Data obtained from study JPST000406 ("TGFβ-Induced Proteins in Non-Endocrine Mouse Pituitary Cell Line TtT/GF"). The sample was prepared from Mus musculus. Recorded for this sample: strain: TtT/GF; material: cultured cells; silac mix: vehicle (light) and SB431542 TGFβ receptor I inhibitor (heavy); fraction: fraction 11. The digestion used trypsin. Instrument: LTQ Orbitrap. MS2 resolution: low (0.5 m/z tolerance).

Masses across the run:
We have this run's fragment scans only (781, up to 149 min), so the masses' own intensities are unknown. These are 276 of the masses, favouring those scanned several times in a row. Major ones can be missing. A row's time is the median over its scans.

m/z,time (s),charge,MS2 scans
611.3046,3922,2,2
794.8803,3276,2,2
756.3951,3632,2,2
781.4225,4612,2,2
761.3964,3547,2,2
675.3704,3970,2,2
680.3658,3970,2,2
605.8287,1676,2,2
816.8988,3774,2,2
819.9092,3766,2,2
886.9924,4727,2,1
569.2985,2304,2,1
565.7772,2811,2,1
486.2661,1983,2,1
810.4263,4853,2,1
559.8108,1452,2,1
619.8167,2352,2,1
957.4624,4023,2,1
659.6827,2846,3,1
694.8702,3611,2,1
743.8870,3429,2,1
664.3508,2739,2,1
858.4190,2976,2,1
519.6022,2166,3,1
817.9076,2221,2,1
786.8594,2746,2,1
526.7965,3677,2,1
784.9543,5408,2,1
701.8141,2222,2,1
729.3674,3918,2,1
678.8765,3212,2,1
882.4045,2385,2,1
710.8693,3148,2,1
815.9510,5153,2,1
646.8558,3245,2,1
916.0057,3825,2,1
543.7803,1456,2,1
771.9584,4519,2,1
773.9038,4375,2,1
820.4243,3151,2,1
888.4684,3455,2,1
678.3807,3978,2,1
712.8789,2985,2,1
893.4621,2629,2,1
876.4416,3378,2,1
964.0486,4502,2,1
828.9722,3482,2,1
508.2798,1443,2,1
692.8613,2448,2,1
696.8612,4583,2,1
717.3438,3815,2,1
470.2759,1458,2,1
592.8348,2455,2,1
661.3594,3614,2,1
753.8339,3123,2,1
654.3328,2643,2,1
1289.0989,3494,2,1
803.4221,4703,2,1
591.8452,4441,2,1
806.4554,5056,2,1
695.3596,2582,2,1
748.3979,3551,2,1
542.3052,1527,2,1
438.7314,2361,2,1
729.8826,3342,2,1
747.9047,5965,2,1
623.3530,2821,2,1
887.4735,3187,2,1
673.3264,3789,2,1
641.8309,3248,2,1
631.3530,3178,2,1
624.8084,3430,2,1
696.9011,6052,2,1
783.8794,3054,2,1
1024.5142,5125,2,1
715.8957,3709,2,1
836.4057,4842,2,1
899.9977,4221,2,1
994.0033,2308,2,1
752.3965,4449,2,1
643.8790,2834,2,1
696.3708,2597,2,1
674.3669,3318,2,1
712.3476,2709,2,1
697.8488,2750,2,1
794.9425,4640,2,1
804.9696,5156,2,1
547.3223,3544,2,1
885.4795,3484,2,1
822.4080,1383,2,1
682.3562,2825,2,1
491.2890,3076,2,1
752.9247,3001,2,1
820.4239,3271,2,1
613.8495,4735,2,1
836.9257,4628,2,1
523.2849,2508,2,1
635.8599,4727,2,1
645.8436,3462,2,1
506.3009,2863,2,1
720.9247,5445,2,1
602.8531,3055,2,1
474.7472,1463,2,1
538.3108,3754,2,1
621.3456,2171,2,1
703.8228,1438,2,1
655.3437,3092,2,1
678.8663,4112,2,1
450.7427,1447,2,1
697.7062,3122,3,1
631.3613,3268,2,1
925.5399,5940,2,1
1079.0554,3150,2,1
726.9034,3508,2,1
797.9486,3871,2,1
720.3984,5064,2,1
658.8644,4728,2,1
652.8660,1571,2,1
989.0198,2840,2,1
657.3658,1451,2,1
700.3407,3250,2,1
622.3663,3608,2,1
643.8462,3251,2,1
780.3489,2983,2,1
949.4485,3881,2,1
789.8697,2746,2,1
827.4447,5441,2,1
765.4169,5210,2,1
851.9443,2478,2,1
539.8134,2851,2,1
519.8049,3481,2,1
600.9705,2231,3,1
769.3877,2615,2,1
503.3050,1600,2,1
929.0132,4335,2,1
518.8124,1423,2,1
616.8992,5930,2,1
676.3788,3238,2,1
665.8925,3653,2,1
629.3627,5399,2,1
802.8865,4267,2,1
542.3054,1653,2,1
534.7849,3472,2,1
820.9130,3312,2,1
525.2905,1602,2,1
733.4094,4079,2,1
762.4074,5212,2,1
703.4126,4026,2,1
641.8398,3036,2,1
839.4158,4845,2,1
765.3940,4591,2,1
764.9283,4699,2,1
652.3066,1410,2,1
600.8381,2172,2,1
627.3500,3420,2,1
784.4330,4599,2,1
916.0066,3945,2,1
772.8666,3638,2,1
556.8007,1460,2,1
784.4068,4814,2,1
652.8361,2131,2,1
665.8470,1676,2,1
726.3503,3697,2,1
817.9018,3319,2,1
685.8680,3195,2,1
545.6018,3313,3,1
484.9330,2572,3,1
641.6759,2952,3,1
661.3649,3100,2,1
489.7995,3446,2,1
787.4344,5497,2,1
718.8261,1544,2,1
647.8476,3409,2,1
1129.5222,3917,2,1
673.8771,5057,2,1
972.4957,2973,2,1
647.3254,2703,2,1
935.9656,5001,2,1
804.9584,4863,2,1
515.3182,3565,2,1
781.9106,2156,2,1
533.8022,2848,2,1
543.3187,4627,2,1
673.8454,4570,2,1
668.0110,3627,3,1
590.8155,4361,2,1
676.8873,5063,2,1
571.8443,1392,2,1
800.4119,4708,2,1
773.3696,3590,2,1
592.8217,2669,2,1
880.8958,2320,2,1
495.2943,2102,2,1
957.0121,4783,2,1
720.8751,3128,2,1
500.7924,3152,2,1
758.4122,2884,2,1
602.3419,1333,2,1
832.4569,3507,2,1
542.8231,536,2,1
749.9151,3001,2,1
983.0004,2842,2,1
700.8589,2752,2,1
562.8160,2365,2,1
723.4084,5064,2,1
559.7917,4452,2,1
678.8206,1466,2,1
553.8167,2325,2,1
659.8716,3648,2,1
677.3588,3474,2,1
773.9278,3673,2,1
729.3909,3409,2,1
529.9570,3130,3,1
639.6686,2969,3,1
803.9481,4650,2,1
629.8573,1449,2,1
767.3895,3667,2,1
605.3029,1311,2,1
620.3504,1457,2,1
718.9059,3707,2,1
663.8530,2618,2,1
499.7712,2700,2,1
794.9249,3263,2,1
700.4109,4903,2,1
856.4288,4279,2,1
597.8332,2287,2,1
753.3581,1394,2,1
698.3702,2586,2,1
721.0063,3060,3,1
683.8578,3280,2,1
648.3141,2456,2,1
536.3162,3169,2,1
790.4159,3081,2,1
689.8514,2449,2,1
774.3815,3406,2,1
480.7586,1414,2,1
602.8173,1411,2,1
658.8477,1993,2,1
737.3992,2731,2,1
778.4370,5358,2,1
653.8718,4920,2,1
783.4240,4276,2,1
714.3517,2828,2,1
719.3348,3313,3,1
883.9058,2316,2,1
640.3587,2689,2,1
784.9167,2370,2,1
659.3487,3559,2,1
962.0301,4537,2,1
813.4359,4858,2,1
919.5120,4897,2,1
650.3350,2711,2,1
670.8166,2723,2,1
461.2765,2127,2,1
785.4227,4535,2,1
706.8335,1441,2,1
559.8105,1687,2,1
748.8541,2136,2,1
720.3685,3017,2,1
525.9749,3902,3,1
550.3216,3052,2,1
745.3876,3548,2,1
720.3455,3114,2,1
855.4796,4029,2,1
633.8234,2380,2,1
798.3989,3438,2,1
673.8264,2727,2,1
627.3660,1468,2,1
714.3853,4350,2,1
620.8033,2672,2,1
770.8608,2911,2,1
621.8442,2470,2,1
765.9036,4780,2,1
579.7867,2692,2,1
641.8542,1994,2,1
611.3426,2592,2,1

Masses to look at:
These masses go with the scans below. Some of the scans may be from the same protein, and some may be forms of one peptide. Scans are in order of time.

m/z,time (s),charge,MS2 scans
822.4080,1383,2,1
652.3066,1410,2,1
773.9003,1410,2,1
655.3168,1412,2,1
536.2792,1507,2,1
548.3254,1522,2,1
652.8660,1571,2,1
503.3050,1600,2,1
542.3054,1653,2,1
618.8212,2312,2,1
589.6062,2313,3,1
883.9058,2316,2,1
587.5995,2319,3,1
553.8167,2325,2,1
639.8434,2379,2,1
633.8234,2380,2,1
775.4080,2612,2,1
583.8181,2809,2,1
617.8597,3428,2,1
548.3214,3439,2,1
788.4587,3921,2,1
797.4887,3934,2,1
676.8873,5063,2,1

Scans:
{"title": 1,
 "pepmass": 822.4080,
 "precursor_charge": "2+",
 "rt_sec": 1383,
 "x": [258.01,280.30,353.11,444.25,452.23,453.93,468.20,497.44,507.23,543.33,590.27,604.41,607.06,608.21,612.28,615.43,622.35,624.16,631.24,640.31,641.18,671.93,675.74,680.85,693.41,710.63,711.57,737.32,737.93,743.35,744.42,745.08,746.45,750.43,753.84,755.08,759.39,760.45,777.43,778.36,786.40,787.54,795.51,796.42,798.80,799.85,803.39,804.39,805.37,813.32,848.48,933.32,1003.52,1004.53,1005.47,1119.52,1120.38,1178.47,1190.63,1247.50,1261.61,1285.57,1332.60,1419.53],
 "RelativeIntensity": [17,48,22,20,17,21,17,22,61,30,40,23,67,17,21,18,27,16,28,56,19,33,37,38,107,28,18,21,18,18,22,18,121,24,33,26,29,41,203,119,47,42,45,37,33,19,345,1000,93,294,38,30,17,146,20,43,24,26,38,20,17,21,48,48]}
Ions assigned:
ion	m/z
y10	1004.53
y11	1119.52
y12	1190.63
y14	1332.60
y16^2	753.84
b7	640.31
b9	848.48
b13	1178.47
b16^2	746.45
b6-18	507.23
b8-18	693.41
b14-18	1247.50
a7	612.28
parent-18^2	813.32
b7 M+1	641.18
y10 M+1	1005.47
y11 M+1	1120.38
Best candidate: HSSAAADAHGEGSSLLK[Label:13C(6)]
How sure: 99%
Competing matches: none close

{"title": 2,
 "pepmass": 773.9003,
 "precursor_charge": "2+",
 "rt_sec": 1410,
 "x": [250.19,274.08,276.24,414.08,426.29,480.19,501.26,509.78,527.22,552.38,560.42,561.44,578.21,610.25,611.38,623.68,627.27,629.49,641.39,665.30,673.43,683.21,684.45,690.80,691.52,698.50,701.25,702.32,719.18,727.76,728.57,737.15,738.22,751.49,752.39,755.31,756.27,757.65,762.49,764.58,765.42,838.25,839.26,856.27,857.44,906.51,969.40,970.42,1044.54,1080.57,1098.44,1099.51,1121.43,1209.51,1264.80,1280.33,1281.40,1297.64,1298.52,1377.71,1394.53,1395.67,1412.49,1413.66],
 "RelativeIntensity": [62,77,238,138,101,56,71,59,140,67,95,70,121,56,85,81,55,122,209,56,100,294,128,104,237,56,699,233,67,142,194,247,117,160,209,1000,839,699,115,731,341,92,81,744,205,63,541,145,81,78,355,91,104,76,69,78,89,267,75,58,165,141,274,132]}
Ions assigned:
ion	m/z
y3	426.29
y4	527.22
y5	641.39
y7	856.27
y8	969.40
y9	1098.44
y11	1297.64
y12	1412.49
b2	250.19
b5	578.21
b6	691.52
b8	906.51
b10	1121.43
b11	1281.40
b12	1394.53
y7-18	838.25
y9-18	1080.57
y10-17	1209.51
b12-17	1377.71
parent-18^2	764.58
y7 M+1	857.44
y8 M+1	970.42
y9 M+1	1099.51
y11 M+1	1298.52
b12 M+1	1395.67
y12 M+1	1413.66
Best candidate: K[Label:13C(6)]DAQELSQNTC[Carbamidomethyl]IK[Label:13C(6)]
How sure: 99%
Competing matches: none close

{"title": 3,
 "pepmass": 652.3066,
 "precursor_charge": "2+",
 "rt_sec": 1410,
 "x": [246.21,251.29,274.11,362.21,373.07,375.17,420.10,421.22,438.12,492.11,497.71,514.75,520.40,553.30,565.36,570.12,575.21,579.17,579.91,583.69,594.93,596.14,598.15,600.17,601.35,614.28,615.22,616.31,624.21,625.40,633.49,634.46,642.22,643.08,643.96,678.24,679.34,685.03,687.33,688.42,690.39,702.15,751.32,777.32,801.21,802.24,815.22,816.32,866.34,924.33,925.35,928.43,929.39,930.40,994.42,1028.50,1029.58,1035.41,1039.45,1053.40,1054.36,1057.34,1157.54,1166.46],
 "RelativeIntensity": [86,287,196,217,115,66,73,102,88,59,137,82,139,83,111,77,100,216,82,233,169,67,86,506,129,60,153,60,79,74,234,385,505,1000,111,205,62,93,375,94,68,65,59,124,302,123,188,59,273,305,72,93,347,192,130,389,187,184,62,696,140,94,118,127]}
Ions assigned:
ion	m/z
y3	438.12
y4	553.30
y5	690.39
y6	777.32
y7	924.33
y8	1053.40
y9	1166.46
y9^2	583.69
b2	251.29
b5	614.28
b6	751.32
b7	866.34
b8	994.42
b9	1157.54
y3-18	420.10
y3-17	421.22
y8-18	1035.41
b3-18	362.21
parent-18^2	643.08
y7 M+1	925.35
y8 M+1	1054.36
Best candidate: HLEFSHDQYK
How sure: 99%
Competing matches: none close

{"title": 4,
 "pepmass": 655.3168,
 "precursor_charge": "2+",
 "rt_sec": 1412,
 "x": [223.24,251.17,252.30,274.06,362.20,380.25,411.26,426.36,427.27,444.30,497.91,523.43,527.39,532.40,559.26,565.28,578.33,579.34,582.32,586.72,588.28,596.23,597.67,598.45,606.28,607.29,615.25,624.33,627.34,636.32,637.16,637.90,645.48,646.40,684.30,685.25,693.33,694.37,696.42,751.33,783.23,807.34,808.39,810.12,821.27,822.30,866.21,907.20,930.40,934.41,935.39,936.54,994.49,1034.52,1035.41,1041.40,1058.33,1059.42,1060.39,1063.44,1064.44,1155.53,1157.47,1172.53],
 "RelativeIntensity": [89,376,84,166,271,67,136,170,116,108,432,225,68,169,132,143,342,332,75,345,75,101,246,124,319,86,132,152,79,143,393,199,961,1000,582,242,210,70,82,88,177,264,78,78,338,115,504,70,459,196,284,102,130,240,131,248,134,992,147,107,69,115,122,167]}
Against scan 3, this peptide measures about 6.02 Da heavier. Recurring here: scan 3's b2, b6, b7, b8 and b9. Moved by the same mass: that scan's y3 to 444.30, y4 to 559.26, y5 to 696.42, y6 to 783.23, y7 to 930.40.
Ions assigned:
ion	m/z
y3	444.30
y4	559.26
y5	696.42
y6	783.23
y7	930.40
y8	1059.42
y9	1172.53
y9^2	586.72
b2	251.17
b3	380.25
b4	527.39
b6	751.33
b7	866.21
b8	994.49
b8^2	497.91
b9	1157.47
y8-18	1041.40
y9-17	1155.53
b3-18	362.20
b5-18	596.23
a2	223.24
parent-18^2	646.40
y8 M+1	1060.39
Best candidate: HLEFSHDQYK[Label:13C(6)]
How sure: 99%
Competing matches: none close

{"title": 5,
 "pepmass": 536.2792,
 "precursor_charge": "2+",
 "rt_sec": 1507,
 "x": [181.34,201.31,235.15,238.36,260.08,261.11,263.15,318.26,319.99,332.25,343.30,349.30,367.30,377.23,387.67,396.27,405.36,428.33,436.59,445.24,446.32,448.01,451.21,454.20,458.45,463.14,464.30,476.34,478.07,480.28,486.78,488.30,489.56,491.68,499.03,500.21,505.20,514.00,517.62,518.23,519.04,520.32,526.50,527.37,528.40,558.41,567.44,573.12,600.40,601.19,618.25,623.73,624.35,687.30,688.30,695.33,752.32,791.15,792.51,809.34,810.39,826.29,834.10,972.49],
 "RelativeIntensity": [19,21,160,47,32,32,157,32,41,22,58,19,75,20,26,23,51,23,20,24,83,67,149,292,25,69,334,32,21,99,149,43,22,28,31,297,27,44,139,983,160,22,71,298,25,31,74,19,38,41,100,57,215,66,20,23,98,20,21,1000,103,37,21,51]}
Ions assigned:
ion	m/z
y3	367.30
y4	454.20
y6	624.35
y7	752.32
y8	809.34
y9	972.49
y9^2	486.78
b2	263.15
b5	505.20
b6	618.25
b6-17	601.19
b7-18	687.30
a2	235.15
parent-18^2	527.37
y8 M+1	810.39
Best candidate: VYGQGLSEGR[Label:13C(6)]
How sure: 99%
Competing matches: none close

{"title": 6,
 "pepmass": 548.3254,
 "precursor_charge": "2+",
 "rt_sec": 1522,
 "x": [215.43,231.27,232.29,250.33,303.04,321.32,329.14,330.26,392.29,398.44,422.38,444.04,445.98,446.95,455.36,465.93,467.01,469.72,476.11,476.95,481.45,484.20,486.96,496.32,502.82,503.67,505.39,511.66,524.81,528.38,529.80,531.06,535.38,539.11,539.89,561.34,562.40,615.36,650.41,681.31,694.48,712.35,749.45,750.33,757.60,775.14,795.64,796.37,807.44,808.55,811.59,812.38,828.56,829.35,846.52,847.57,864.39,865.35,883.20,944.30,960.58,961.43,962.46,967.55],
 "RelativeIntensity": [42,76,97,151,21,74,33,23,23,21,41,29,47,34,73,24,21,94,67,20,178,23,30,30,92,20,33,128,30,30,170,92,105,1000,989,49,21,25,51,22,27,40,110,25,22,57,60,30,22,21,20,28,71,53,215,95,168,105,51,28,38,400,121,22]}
Ions assigned:
ion	m/z
y2	250.33
y3	321.32
y4	422.38
y5	535.38
y6	650.41
y7	749.45
y8	864.39
y9	961.43
y9^2	481.45
b2	232.29
b5	561.34
b8	846.52
b3-18	329.14
b8-18	828.56
parent-18^2	539.11
b5 M+1	562.40
y7 M+1	750.33
b8 M+1	847.57
y8 M+1	865.35
y9 M+1	962.46
Best candidate: K[Label:13C(6)]PDVDITAPK[Label:13C(6)]
How sure: 99%
Competing matches: none close

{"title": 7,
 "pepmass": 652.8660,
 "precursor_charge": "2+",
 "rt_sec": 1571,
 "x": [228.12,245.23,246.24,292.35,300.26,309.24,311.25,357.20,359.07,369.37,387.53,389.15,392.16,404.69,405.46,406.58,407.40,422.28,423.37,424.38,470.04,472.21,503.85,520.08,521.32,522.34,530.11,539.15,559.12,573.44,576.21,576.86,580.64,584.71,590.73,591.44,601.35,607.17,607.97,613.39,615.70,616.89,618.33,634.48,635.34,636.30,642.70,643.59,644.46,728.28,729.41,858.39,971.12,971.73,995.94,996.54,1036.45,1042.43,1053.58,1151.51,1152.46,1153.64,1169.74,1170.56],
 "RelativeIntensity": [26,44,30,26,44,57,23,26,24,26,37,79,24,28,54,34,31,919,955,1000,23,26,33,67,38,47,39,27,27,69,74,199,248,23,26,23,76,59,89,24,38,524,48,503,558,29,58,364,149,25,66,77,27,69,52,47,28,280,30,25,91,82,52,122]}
Ions assigned:
ion	m/z
y3	309.24
y5	601.35
y6	729.41
y7	858.39
y9	1042.43
y10	1170.56
b5	576.21
b8	996.54
b9	1053.58
b10	1152.46
b2-18	245.23
b9-17	1036.45
b10^2 or y10-18^2	576.86
parent-18^2	643.59
b10 M+1	1153.64
Best candidate: K[Label:13C(6)]QALEQYEGVK[Label:13C(6)]
How sure: 99%
Competing matches: none close

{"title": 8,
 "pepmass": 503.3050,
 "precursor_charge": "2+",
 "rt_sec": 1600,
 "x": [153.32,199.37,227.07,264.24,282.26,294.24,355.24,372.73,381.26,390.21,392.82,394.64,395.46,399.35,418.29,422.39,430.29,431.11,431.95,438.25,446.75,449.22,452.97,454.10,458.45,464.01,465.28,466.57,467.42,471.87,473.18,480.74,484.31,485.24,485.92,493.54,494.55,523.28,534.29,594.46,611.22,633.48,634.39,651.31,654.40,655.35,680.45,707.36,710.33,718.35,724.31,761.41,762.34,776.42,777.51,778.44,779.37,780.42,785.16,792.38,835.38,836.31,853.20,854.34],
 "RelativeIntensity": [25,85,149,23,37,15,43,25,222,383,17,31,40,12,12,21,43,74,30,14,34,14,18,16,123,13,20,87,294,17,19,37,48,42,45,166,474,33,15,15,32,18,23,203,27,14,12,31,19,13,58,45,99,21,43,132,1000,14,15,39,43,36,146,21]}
Ions assigned:
ion	m/z
y2	282.26
y4	523.28
y5	651.31
y6	779.37
y6^2	390.21
y7^2	446.75
b2	227.07
b3	355.24
b5	611.22
b6	724.31
b7	853.20
y2-18	264.24
y5-17	634.39
y6-18	761.41
y6-17	762.34
y6-18^2	381.26
b6-17	707.36
b7-18	835.38
parent-18^2	494.55
y6 M+1	780.42
b7 M+1	854.34
Best candidate: LIQQQLEK[Label:13C(6)]
How sure: 99%
Competing matches: none close

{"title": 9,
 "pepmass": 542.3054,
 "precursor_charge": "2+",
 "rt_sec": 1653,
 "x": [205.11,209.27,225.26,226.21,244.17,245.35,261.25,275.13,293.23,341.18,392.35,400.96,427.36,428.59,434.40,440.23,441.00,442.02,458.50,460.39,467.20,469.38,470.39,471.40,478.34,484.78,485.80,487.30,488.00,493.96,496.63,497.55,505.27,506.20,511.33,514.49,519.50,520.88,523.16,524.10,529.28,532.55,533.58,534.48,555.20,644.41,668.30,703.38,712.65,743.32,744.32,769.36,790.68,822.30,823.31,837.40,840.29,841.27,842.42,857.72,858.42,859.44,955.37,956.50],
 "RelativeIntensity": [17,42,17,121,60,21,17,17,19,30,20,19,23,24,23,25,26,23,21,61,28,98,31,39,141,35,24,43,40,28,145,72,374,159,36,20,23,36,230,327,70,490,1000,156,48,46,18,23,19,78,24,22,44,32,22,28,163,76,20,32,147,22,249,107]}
Ions assigned:
ion	m/z
y2	244.17
y5	529.28
y6	644.41
y7	743.32
y8	858.42
y9	955.37
y9^2	478.34
b2	226.21
b3	341.18
b4	440.23
b5	555.20
b6	668.30
b7	769.36
b8	840.29
y5-18	511.33
b8-18	822.30
b9^2 or y9-18^2	469.38
parent-18^2	533.58
y7 M+1	744.32
b8 M+1	841.27
y8 M+1	859.44
y9 M+1	956.50
Best candidate: KPDVDITAPK
How sure: 99%
Competing matches: none close

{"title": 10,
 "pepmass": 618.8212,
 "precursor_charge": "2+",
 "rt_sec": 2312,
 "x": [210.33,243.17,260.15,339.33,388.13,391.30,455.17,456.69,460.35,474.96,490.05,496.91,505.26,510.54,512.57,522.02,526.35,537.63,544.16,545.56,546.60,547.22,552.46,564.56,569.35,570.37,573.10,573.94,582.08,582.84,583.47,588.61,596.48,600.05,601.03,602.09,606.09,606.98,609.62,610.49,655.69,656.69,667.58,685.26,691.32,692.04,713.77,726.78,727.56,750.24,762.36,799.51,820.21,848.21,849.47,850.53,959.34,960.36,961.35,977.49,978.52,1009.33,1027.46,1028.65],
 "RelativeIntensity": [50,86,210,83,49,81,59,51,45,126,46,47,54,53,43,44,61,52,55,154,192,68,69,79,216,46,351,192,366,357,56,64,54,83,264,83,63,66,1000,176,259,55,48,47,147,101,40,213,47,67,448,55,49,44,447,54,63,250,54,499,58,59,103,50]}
Ions assigned:
ion	m/z
y2	210.33
y3	339.33
y7	762.36
y8	849.47
y9	977.49
y10^2	569.35
b2	260.15
b3	388.13
b4	474.96
b6	685.26
b7	799.51
b9	1027.46
y9-17	960.36
b9-18	1009.33
parent-18^2	609.62
y8 M+1	850.53
y9-17 M+1	961.35
y9 M+1	978.52
b9 M+1	1028.65
Best candidate: VC[Carbamidomethyl]QSPINVEGK[Label:13C(6)]
How sure: 99%
Competing matches: none close

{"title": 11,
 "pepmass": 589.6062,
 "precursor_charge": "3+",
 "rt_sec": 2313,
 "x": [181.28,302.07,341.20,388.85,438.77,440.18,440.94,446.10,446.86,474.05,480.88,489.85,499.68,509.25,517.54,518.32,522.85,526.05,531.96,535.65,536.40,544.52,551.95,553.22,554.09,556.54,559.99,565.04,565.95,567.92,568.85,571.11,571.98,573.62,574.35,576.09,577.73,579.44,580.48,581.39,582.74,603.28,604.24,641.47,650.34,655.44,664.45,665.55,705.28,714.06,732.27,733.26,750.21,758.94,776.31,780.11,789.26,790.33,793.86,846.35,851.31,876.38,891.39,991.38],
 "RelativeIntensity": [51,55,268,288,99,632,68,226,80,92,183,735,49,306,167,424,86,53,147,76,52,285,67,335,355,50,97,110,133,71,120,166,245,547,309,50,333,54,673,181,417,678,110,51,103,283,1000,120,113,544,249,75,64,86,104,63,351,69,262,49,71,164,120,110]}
Ions assigned:
ion	m/z
y2	341.20
y3	440.18
y4	603.28
y4^2	302.07
y5	732.27
y6	789.26
y7	876.38
y7^2	438.77
y8	991.38
y9^2	531.96
y13^2	758.94
y14^3	551.95
b6	705.28
b7	776.31
b7^2	388.85
b8	891.39
b8^2	446.10
b9^2	489.85
b10^2	518.32
b11^2	582.74
b12^2	664.45
b13^2	714.06
b14^2	793.86
y9-18^2	522.85
b9-18^2	480.88
b10-18^2	509.25
b12-18^2	655.44
y4 M+1	604.24
y5 M+1	733.26
y6 M+1	790.33
Best candidate: LHHMSVADSGEYVC[Carbamidomethyl]R[Label:13C(6)]
How sure: 99%
Competing matches: none close

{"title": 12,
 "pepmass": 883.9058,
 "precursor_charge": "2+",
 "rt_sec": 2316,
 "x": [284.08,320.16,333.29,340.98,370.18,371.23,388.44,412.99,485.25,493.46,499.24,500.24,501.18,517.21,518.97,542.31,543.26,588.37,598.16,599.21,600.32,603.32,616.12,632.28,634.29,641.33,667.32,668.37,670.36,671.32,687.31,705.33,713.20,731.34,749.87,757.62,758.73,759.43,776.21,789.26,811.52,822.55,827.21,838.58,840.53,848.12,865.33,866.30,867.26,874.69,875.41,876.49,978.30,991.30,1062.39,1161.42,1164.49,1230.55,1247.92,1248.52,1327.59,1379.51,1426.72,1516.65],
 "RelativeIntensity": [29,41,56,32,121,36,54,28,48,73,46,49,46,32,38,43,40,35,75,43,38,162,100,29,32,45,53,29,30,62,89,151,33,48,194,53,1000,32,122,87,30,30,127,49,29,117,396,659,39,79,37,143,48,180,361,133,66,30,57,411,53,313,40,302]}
The same neutral mass as scan 11, in a different charge state and at about the same time. Recurring here: that scan's b6, b7, y2, y4, y6, y7, y8 and y13^2.
Ions assigned:
ion	m/z
y2	340.98
y4	603.32
y6	789.26
y7	876.49
y8	991.30
y9	1062.39
y10	1161.42
y11	1248.52
y12	1379.51
y13	1516.65
y13^2	758.73
y14^2	827.21
b6	705.33
b7	776.21
b9	978.30
b11	1164.49
b12	1327.59
b13	1426.72
y11-18	1230.55
y13-18^2	749.87
b3-18	370.18
b6-18	687.31
b3-18 M+1	371.23
Best candidate: LHHMSVADSGEYVC[Carbamidomethyl]R[Label:13C(6)]
How sure: 99%
Competing matches: none close

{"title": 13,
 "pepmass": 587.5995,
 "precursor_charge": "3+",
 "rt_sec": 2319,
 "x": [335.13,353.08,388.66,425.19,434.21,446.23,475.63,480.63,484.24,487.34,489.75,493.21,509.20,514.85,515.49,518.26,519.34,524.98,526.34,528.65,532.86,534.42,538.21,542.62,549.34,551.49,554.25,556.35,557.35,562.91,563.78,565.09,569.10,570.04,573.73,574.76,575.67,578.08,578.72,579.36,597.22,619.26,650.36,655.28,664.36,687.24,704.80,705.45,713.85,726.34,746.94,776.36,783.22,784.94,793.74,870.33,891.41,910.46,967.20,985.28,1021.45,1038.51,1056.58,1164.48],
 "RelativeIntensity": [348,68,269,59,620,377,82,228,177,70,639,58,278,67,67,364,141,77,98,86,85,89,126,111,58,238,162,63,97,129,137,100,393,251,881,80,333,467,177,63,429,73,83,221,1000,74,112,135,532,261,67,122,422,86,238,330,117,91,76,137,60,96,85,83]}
Relative to scan 11, this peptide measures about 6.02 Da lighter. The peaks in common include that scan's b7^2, b8, b8^2, b9^2, b10^2, b12^2, b13^2 and b14^2. Moved by the same mass: that scan's y2 to 335.13, y3 to 434.21, y4 to 597.22, y5 to 726.34, y6 to 783.22.
Ions assigned:
ion	m/z
y2	335.13
y3	434.21
y4	597.22
y5	726.34
y6	783.22
y7	870.33
y8	985.28
y8^2	493.21
y9^2	528.65
y10^2	578.08
b6^2	353.08
b7	776.36
b7^2	388.66
b8	891.41
b8^2	446.23
b9^2	489.75
b10^2	518.26
b11	1164.48
b12^2	664.36
b13^2	713.85
b14^2	793.74
y4-18	579.36
y8-18^2	484.24
y13-18^2	746.94
b10-18^2	509.20
b11-18^2	573.73
b12-18^2	655.28
b13-18^2	704.80
b14-18^2	784.94
Best candidate: LHHMSVADSGEYVC[Carbamidomethyl]R
How sure: 99%
Competing matches: none close

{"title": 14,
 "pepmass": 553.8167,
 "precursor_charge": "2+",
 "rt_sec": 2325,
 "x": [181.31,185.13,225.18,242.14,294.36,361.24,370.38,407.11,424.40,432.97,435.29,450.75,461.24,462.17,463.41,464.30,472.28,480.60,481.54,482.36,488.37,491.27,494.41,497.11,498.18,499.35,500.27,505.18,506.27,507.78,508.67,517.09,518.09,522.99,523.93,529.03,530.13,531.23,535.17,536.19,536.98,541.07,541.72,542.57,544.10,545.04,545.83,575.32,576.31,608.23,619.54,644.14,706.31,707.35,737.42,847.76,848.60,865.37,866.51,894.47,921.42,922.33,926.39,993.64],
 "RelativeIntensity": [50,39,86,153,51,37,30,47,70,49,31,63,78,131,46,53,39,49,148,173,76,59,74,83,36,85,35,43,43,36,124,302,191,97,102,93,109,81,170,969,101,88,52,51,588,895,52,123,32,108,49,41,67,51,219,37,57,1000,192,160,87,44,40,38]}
Ions assigned:
ion	m/z
y2	294.36
y3	407.11
y4	494.41
y5	608.23
y6	737.42
y7	865.37
y8	993.64
y8^2	497.11
b2	242.14
b4	499.35
b8	926.39
b2-17	225.18
parent-18^2	545.04
b4 M+1	500.27
y7 M+1	866.51
Best candidate: LQQENSILR[Label:13C(6)]
How sure: 99%
Competing matches: none close

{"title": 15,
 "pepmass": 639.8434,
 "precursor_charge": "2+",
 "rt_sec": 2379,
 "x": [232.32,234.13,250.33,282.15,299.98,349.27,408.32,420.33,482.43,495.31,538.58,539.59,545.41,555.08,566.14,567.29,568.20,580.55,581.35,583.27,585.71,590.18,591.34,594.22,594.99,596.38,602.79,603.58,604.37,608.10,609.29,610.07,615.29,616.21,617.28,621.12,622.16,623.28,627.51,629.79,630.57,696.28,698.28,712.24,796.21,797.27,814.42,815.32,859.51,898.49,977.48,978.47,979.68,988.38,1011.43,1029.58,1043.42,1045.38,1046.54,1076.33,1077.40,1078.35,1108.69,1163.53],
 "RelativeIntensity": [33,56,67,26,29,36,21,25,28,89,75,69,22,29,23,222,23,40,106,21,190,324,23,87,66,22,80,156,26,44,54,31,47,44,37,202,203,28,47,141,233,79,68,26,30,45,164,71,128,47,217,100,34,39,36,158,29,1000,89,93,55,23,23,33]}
Ions assigned:
ion	m/z
y2	250.33
y4	482.43
y5	581.35
y6	696.28
y7	859.51
y8	988.38
y9	1045.38
y10^2	590.18
b2	234.13
b4	420.33
b5	583.27
b6	698.28
b7	797.27
b8	898.49
b9	1029.58
b9-18	1011.43
parent-18^2	630.57
y9 M+1	1046.54
Best candidate: VK[Label:13C(6)]GEYDVTMPK[Label:13C(6)]
How sure: 99%
Competing matches: none close

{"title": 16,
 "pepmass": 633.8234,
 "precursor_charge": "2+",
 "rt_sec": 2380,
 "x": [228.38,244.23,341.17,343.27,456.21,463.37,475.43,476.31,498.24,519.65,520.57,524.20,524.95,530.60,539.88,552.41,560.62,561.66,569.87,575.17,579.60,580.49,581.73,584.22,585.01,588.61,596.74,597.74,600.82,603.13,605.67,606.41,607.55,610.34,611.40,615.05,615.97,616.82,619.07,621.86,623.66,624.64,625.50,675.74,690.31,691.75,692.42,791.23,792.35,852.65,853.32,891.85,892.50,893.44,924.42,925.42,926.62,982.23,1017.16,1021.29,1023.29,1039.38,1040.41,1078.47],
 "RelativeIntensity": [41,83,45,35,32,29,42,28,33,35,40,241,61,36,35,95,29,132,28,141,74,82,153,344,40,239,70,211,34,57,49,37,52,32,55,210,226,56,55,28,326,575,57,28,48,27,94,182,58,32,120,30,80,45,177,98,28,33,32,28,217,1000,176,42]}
Ions assigned:
ion	m/z
y2	244.23
y5	575.17
y6	690.31
y7	853.32
y8	982.23
y9	1039.38
y10^2	584.22
b6	692.42
b7	791.23
b8	892.50
b9	1023.29
y9-18	1021.29
parent-18^2	624.64
b7 M+1	792.35
b8 M+1	893.44
y9 M+1	1040.41
Best candidate: VKGEYDVTMPK
How sure: 99%
Competing matches: none close

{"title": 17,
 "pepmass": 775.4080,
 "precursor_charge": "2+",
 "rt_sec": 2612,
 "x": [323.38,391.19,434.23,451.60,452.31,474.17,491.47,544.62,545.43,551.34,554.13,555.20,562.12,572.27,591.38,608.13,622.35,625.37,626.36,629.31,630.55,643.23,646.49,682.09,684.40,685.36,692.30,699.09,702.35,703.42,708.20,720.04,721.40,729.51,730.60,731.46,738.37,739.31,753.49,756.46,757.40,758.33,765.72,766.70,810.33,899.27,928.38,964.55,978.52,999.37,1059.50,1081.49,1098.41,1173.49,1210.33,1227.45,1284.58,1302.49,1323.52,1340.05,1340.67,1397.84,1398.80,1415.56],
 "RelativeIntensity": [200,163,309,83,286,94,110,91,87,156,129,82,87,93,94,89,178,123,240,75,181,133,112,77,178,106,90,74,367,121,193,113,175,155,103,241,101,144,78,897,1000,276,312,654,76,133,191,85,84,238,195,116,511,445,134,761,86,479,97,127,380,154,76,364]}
Ions assigned:
ion	m/z
y3	323.38
y4	452.31
y5	551.34
y6	622.35
y8	899.27
y9	1059.50
y10	1173.49
y11	1302.49
y12	1415.56
b7	928.38
b8	999.37
b9	1098.41
b10	1227.45
b11	1340.67
y4-18	434.23
y11-18	1284.58
b4-17	474.17
b9-17	1081.49
b11-17	1323.52
b4 or b8-18^2	491.47
parent-18^2	766.70
Best candidate: K[Label:13C(6)]LENC[Carbamidomethyl]NYAVELGK[Label:13C(6)]
How sure: 95%
Competing matches: none close

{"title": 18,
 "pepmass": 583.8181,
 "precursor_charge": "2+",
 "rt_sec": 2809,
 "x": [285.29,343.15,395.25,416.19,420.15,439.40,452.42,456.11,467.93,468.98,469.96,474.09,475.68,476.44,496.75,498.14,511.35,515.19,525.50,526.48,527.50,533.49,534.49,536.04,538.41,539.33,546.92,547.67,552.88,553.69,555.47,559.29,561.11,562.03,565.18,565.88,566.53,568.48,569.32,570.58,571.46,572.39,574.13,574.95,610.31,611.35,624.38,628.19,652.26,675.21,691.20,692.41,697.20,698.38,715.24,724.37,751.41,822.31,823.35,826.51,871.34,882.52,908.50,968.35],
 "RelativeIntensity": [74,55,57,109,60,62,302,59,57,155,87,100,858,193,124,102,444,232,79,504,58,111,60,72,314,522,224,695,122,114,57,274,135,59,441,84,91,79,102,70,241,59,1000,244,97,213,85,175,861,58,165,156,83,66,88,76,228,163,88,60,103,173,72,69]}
Ions assigned:
ion	m/z
y3	395.25
y4	452.42
y5	539.33
y6	652.26
y7	751.41
y8	882.52
b3	285.29
b4	416.19
b5	515.19
b6	628.19
b7	715.24
b9	871.34
b5-17	498.14
b6-18	610.31
b6-17	611.35
b7-18	697.20
b10-18	968.35
Best candidate: VGQMVISGVDR[Label:13C(6)]
How sure: 99%
Competing matches: none close

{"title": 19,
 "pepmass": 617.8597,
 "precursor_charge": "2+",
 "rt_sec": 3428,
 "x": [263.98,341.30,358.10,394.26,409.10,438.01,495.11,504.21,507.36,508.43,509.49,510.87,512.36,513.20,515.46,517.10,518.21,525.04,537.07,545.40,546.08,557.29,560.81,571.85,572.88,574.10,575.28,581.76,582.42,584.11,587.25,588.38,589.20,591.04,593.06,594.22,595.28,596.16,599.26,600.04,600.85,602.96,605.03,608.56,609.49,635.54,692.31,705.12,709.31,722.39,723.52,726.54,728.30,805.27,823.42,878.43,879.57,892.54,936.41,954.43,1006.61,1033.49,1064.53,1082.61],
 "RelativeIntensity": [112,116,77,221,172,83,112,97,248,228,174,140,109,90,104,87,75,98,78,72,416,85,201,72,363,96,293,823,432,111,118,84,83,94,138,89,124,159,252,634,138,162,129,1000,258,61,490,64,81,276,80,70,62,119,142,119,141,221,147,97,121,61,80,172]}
Ions assigned:
ion	m/z
y3	394.26
y4	507.36
y5	635.54
y6	692.31
y8	892.54
b8	728.30
b10	954.43
b11	1082.61
b9-18	823.42
b10-18	936.41
b11-18	1064.53
parent-18^2	608.56
Best candidate: EAAASLGQILQK[Label:13C(6)]
How sure: 99%
Competing matches: none close

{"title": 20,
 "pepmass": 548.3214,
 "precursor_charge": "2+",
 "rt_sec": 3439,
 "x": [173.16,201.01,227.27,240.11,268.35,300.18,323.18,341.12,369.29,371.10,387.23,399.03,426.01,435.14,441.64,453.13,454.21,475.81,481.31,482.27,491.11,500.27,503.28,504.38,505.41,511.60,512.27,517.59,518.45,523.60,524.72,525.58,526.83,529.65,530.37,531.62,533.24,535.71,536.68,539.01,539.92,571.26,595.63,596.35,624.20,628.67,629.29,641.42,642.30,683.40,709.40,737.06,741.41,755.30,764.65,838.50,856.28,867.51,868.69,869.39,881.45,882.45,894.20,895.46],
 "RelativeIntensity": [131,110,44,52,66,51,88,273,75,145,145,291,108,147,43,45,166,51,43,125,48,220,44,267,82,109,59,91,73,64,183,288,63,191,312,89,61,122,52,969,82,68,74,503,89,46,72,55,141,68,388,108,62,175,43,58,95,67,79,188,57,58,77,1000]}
Ions assigned:
ion	m/z
y3	341.12
y4	454.21
y6	596.35
y7	709.40
y9	895.46
b2	201.01
b4	387.23
b5	500.27
b6	571.26
b7	642.30
b8	755.30
b9	856.28
y3-18	323.18
b5-18	482.27
b7-18	624.20
a2	173.16
parent-18^2	539.01
Best candidate: SLGEIAALTSK[Label:13C(6)]
How sure: 99%
Competing matches: none close

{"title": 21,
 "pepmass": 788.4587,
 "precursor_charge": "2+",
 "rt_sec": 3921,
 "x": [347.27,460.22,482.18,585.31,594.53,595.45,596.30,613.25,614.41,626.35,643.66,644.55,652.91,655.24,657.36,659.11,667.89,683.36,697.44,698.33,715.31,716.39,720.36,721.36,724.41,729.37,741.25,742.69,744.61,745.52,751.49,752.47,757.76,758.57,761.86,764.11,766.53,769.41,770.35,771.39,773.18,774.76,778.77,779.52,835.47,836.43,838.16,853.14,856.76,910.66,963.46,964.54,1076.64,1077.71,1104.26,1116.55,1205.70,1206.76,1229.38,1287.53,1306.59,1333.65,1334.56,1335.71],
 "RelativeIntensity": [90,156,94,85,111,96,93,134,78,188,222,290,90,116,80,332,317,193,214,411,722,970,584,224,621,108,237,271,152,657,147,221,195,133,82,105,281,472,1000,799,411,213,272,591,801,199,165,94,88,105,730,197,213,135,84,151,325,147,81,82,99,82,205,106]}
Ions assigned:
ion	m/z
y3	347.27
y4	460.22
y6	720.36
y7	835.47
y8	963.46
y9	1076.64
y10	1205.70
y11	1334.56
y11^2	667.89
y12^2	724.41
b5	613.25
b6	741.25
b9	1116.55
a5	585.31
b4-18 or y8^2	482.18
parent-18^2	779.52
y6 M+1	721.36
y7 M+1	836.43
y8 M+1	964.54
y9 M+1	1077.71
y10 M+1	1206.76
y11 M+1	1335.71
Best candidate: KIEEIKDFLLTAR
How sure: 99%
Competing matches: none close

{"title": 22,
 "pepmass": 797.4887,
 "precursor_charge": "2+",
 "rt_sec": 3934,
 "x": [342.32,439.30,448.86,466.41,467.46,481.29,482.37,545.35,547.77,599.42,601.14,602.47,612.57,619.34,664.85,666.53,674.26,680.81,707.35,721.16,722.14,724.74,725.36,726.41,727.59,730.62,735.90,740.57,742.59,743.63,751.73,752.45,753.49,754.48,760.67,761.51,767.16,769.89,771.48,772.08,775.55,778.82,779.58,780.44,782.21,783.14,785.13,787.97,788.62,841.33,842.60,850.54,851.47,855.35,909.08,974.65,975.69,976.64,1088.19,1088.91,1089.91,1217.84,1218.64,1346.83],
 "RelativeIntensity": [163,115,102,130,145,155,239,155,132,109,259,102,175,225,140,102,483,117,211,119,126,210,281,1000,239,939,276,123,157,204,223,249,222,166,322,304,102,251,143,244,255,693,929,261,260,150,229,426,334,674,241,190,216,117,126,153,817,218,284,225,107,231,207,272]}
Ions assigned:
ion	m/z
y4	466.41
y6	726.41
y7	841.33
y8	975.69
y10	1217.84
y11	1346.83
y11^2	674.26
y12^2	730.62
b5	619.34
b7-18	850.54
b7-17	851.47
parent-18^2	788.62
y6 M+1	727.59
y8 M+1	976.64
Best candidate: K[Label:13C(6)]IEEIK[Label:13C(6)]DFLLTAR[Label:13C(6)]
How sure: 99%
Competing matches: none close

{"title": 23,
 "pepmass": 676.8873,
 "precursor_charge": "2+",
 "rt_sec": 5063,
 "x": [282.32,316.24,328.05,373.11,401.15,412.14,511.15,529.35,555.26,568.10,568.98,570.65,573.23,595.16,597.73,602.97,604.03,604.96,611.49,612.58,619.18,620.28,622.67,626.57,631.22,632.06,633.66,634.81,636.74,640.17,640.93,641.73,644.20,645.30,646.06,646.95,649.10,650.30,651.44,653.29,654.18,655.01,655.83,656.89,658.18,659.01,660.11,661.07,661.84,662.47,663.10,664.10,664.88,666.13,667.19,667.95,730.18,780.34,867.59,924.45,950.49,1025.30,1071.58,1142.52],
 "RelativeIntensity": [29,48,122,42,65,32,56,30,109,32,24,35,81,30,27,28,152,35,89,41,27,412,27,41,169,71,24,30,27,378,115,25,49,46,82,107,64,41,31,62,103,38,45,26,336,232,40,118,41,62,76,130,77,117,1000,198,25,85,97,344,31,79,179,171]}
Ions assigned:
ion	m/z
y2	328.05
y5	667.19
y6	780.34
y7	867.59
y8	924.45
y9	1071.58
y10	1142.52
y11^2	620.28
b6	573.23
y11-18^2	611.49
b6-18	555.26
a4	401.15
Best candidate: IPAFGSIPIEFR[Label:13C(6)]
How sure: 99%
Competing matches: none close

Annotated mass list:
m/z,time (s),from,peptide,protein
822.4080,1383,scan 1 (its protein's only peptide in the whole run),HSSAAADAHGEGSSLLK[Label:13C(6)],Oxr1 (rests on one peptide)
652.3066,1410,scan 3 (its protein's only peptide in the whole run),HLEFSHDQYK,Nans (rests on one peptide)
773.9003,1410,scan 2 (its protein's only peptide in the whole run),K[Label:13C(6)]DAQELSQNTC[Carbamidomethyl]IK[Label:13C(6)],Ddx21 (rests on one peptide)
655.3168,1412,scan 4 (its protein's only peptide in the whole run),HLEFSHDQYK[Label:13C(6)],Nans (rests on one peptide)
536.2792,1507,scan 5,VYGQGLSEGR[Label:13C(6)],Flnb
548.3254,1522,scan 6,K[Label:13C(6)]PDVDITAPK[Label:13C(6)],Ahnak
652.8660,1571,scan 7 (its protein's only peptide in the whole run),K[Label:13C(6)]QALEQYEGVK[Label:13C(6)],Swap70 (rests on one peptide)
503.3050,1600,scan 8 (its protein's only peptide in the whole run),LIQQQLEK[Label:13C(6)],Srprb (rests on one peptide)
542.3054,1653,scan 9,KPDVDITAPK,Ahnak
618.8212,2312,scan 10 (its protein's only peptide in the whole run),VC[Carbamidomethyl]QSPINVEGK[Label:13C(6)],Pip4p1 (rests on one peptide)
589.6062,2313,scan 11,LHHMSVADSGEYVC[Carbamidomethyl]R[Label:13C(6)],Hspg2
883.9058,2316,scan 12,LHHMSVADSGEYVC[Carbamidomethyl]R[Label:13C(6)],Hspg2
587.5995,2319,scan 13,LHHMSVADSGEYVC[Carbamidomethyl]R,Hspg2
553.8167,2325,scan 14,LQQENSILR[Label:13C(6)],Rrbp1
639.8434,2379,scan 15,VK[Label:13C(6)]GEYDVTMPK[Label:13C(6)],Ahnak
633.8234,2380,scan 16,VKGEYDVTMPK,Ahnak
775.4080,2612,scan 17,K[Label:13C(6)]LENC[Carbamidomethyl]NYAVELGK[Label:13C(6)],Pls3 (or a close relative)
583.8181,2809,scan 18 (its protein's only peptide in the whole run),VGQMVISGVDR[Label:13C(6)],Plin3 (rests on one peptide)
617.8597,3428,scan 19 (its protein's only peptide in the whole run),EAAASLGQILQK[Label:13C(6)],Sun2 (rests on one peptide)
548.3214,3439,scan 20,SLGEIAALTSK[Label:13C(6)],Vcl
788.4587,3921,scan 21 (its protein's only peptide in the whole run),KIEEIKDFLLTAR,Rpl38 (rests on one peptide)
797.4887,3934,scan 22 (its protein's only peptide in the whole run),K[Label:13C(6)]IEEIK[Label:13C(6)]DFLLTAR[Label:13C(6)],Rpl38 (rests on one peptide)
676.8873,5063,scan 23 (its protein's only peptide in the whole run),IPAFGSIPIEFR[Label:13C(6)],Xdh (rests on one peptide)

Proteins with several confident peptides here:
- Scans 6, 9, 15 and 16: 2 peptides of AHNAK nucleoprotein (Ahnak, E9Q616). These scans cover residues 959-969 and 3103-3112 of its 5656 residues.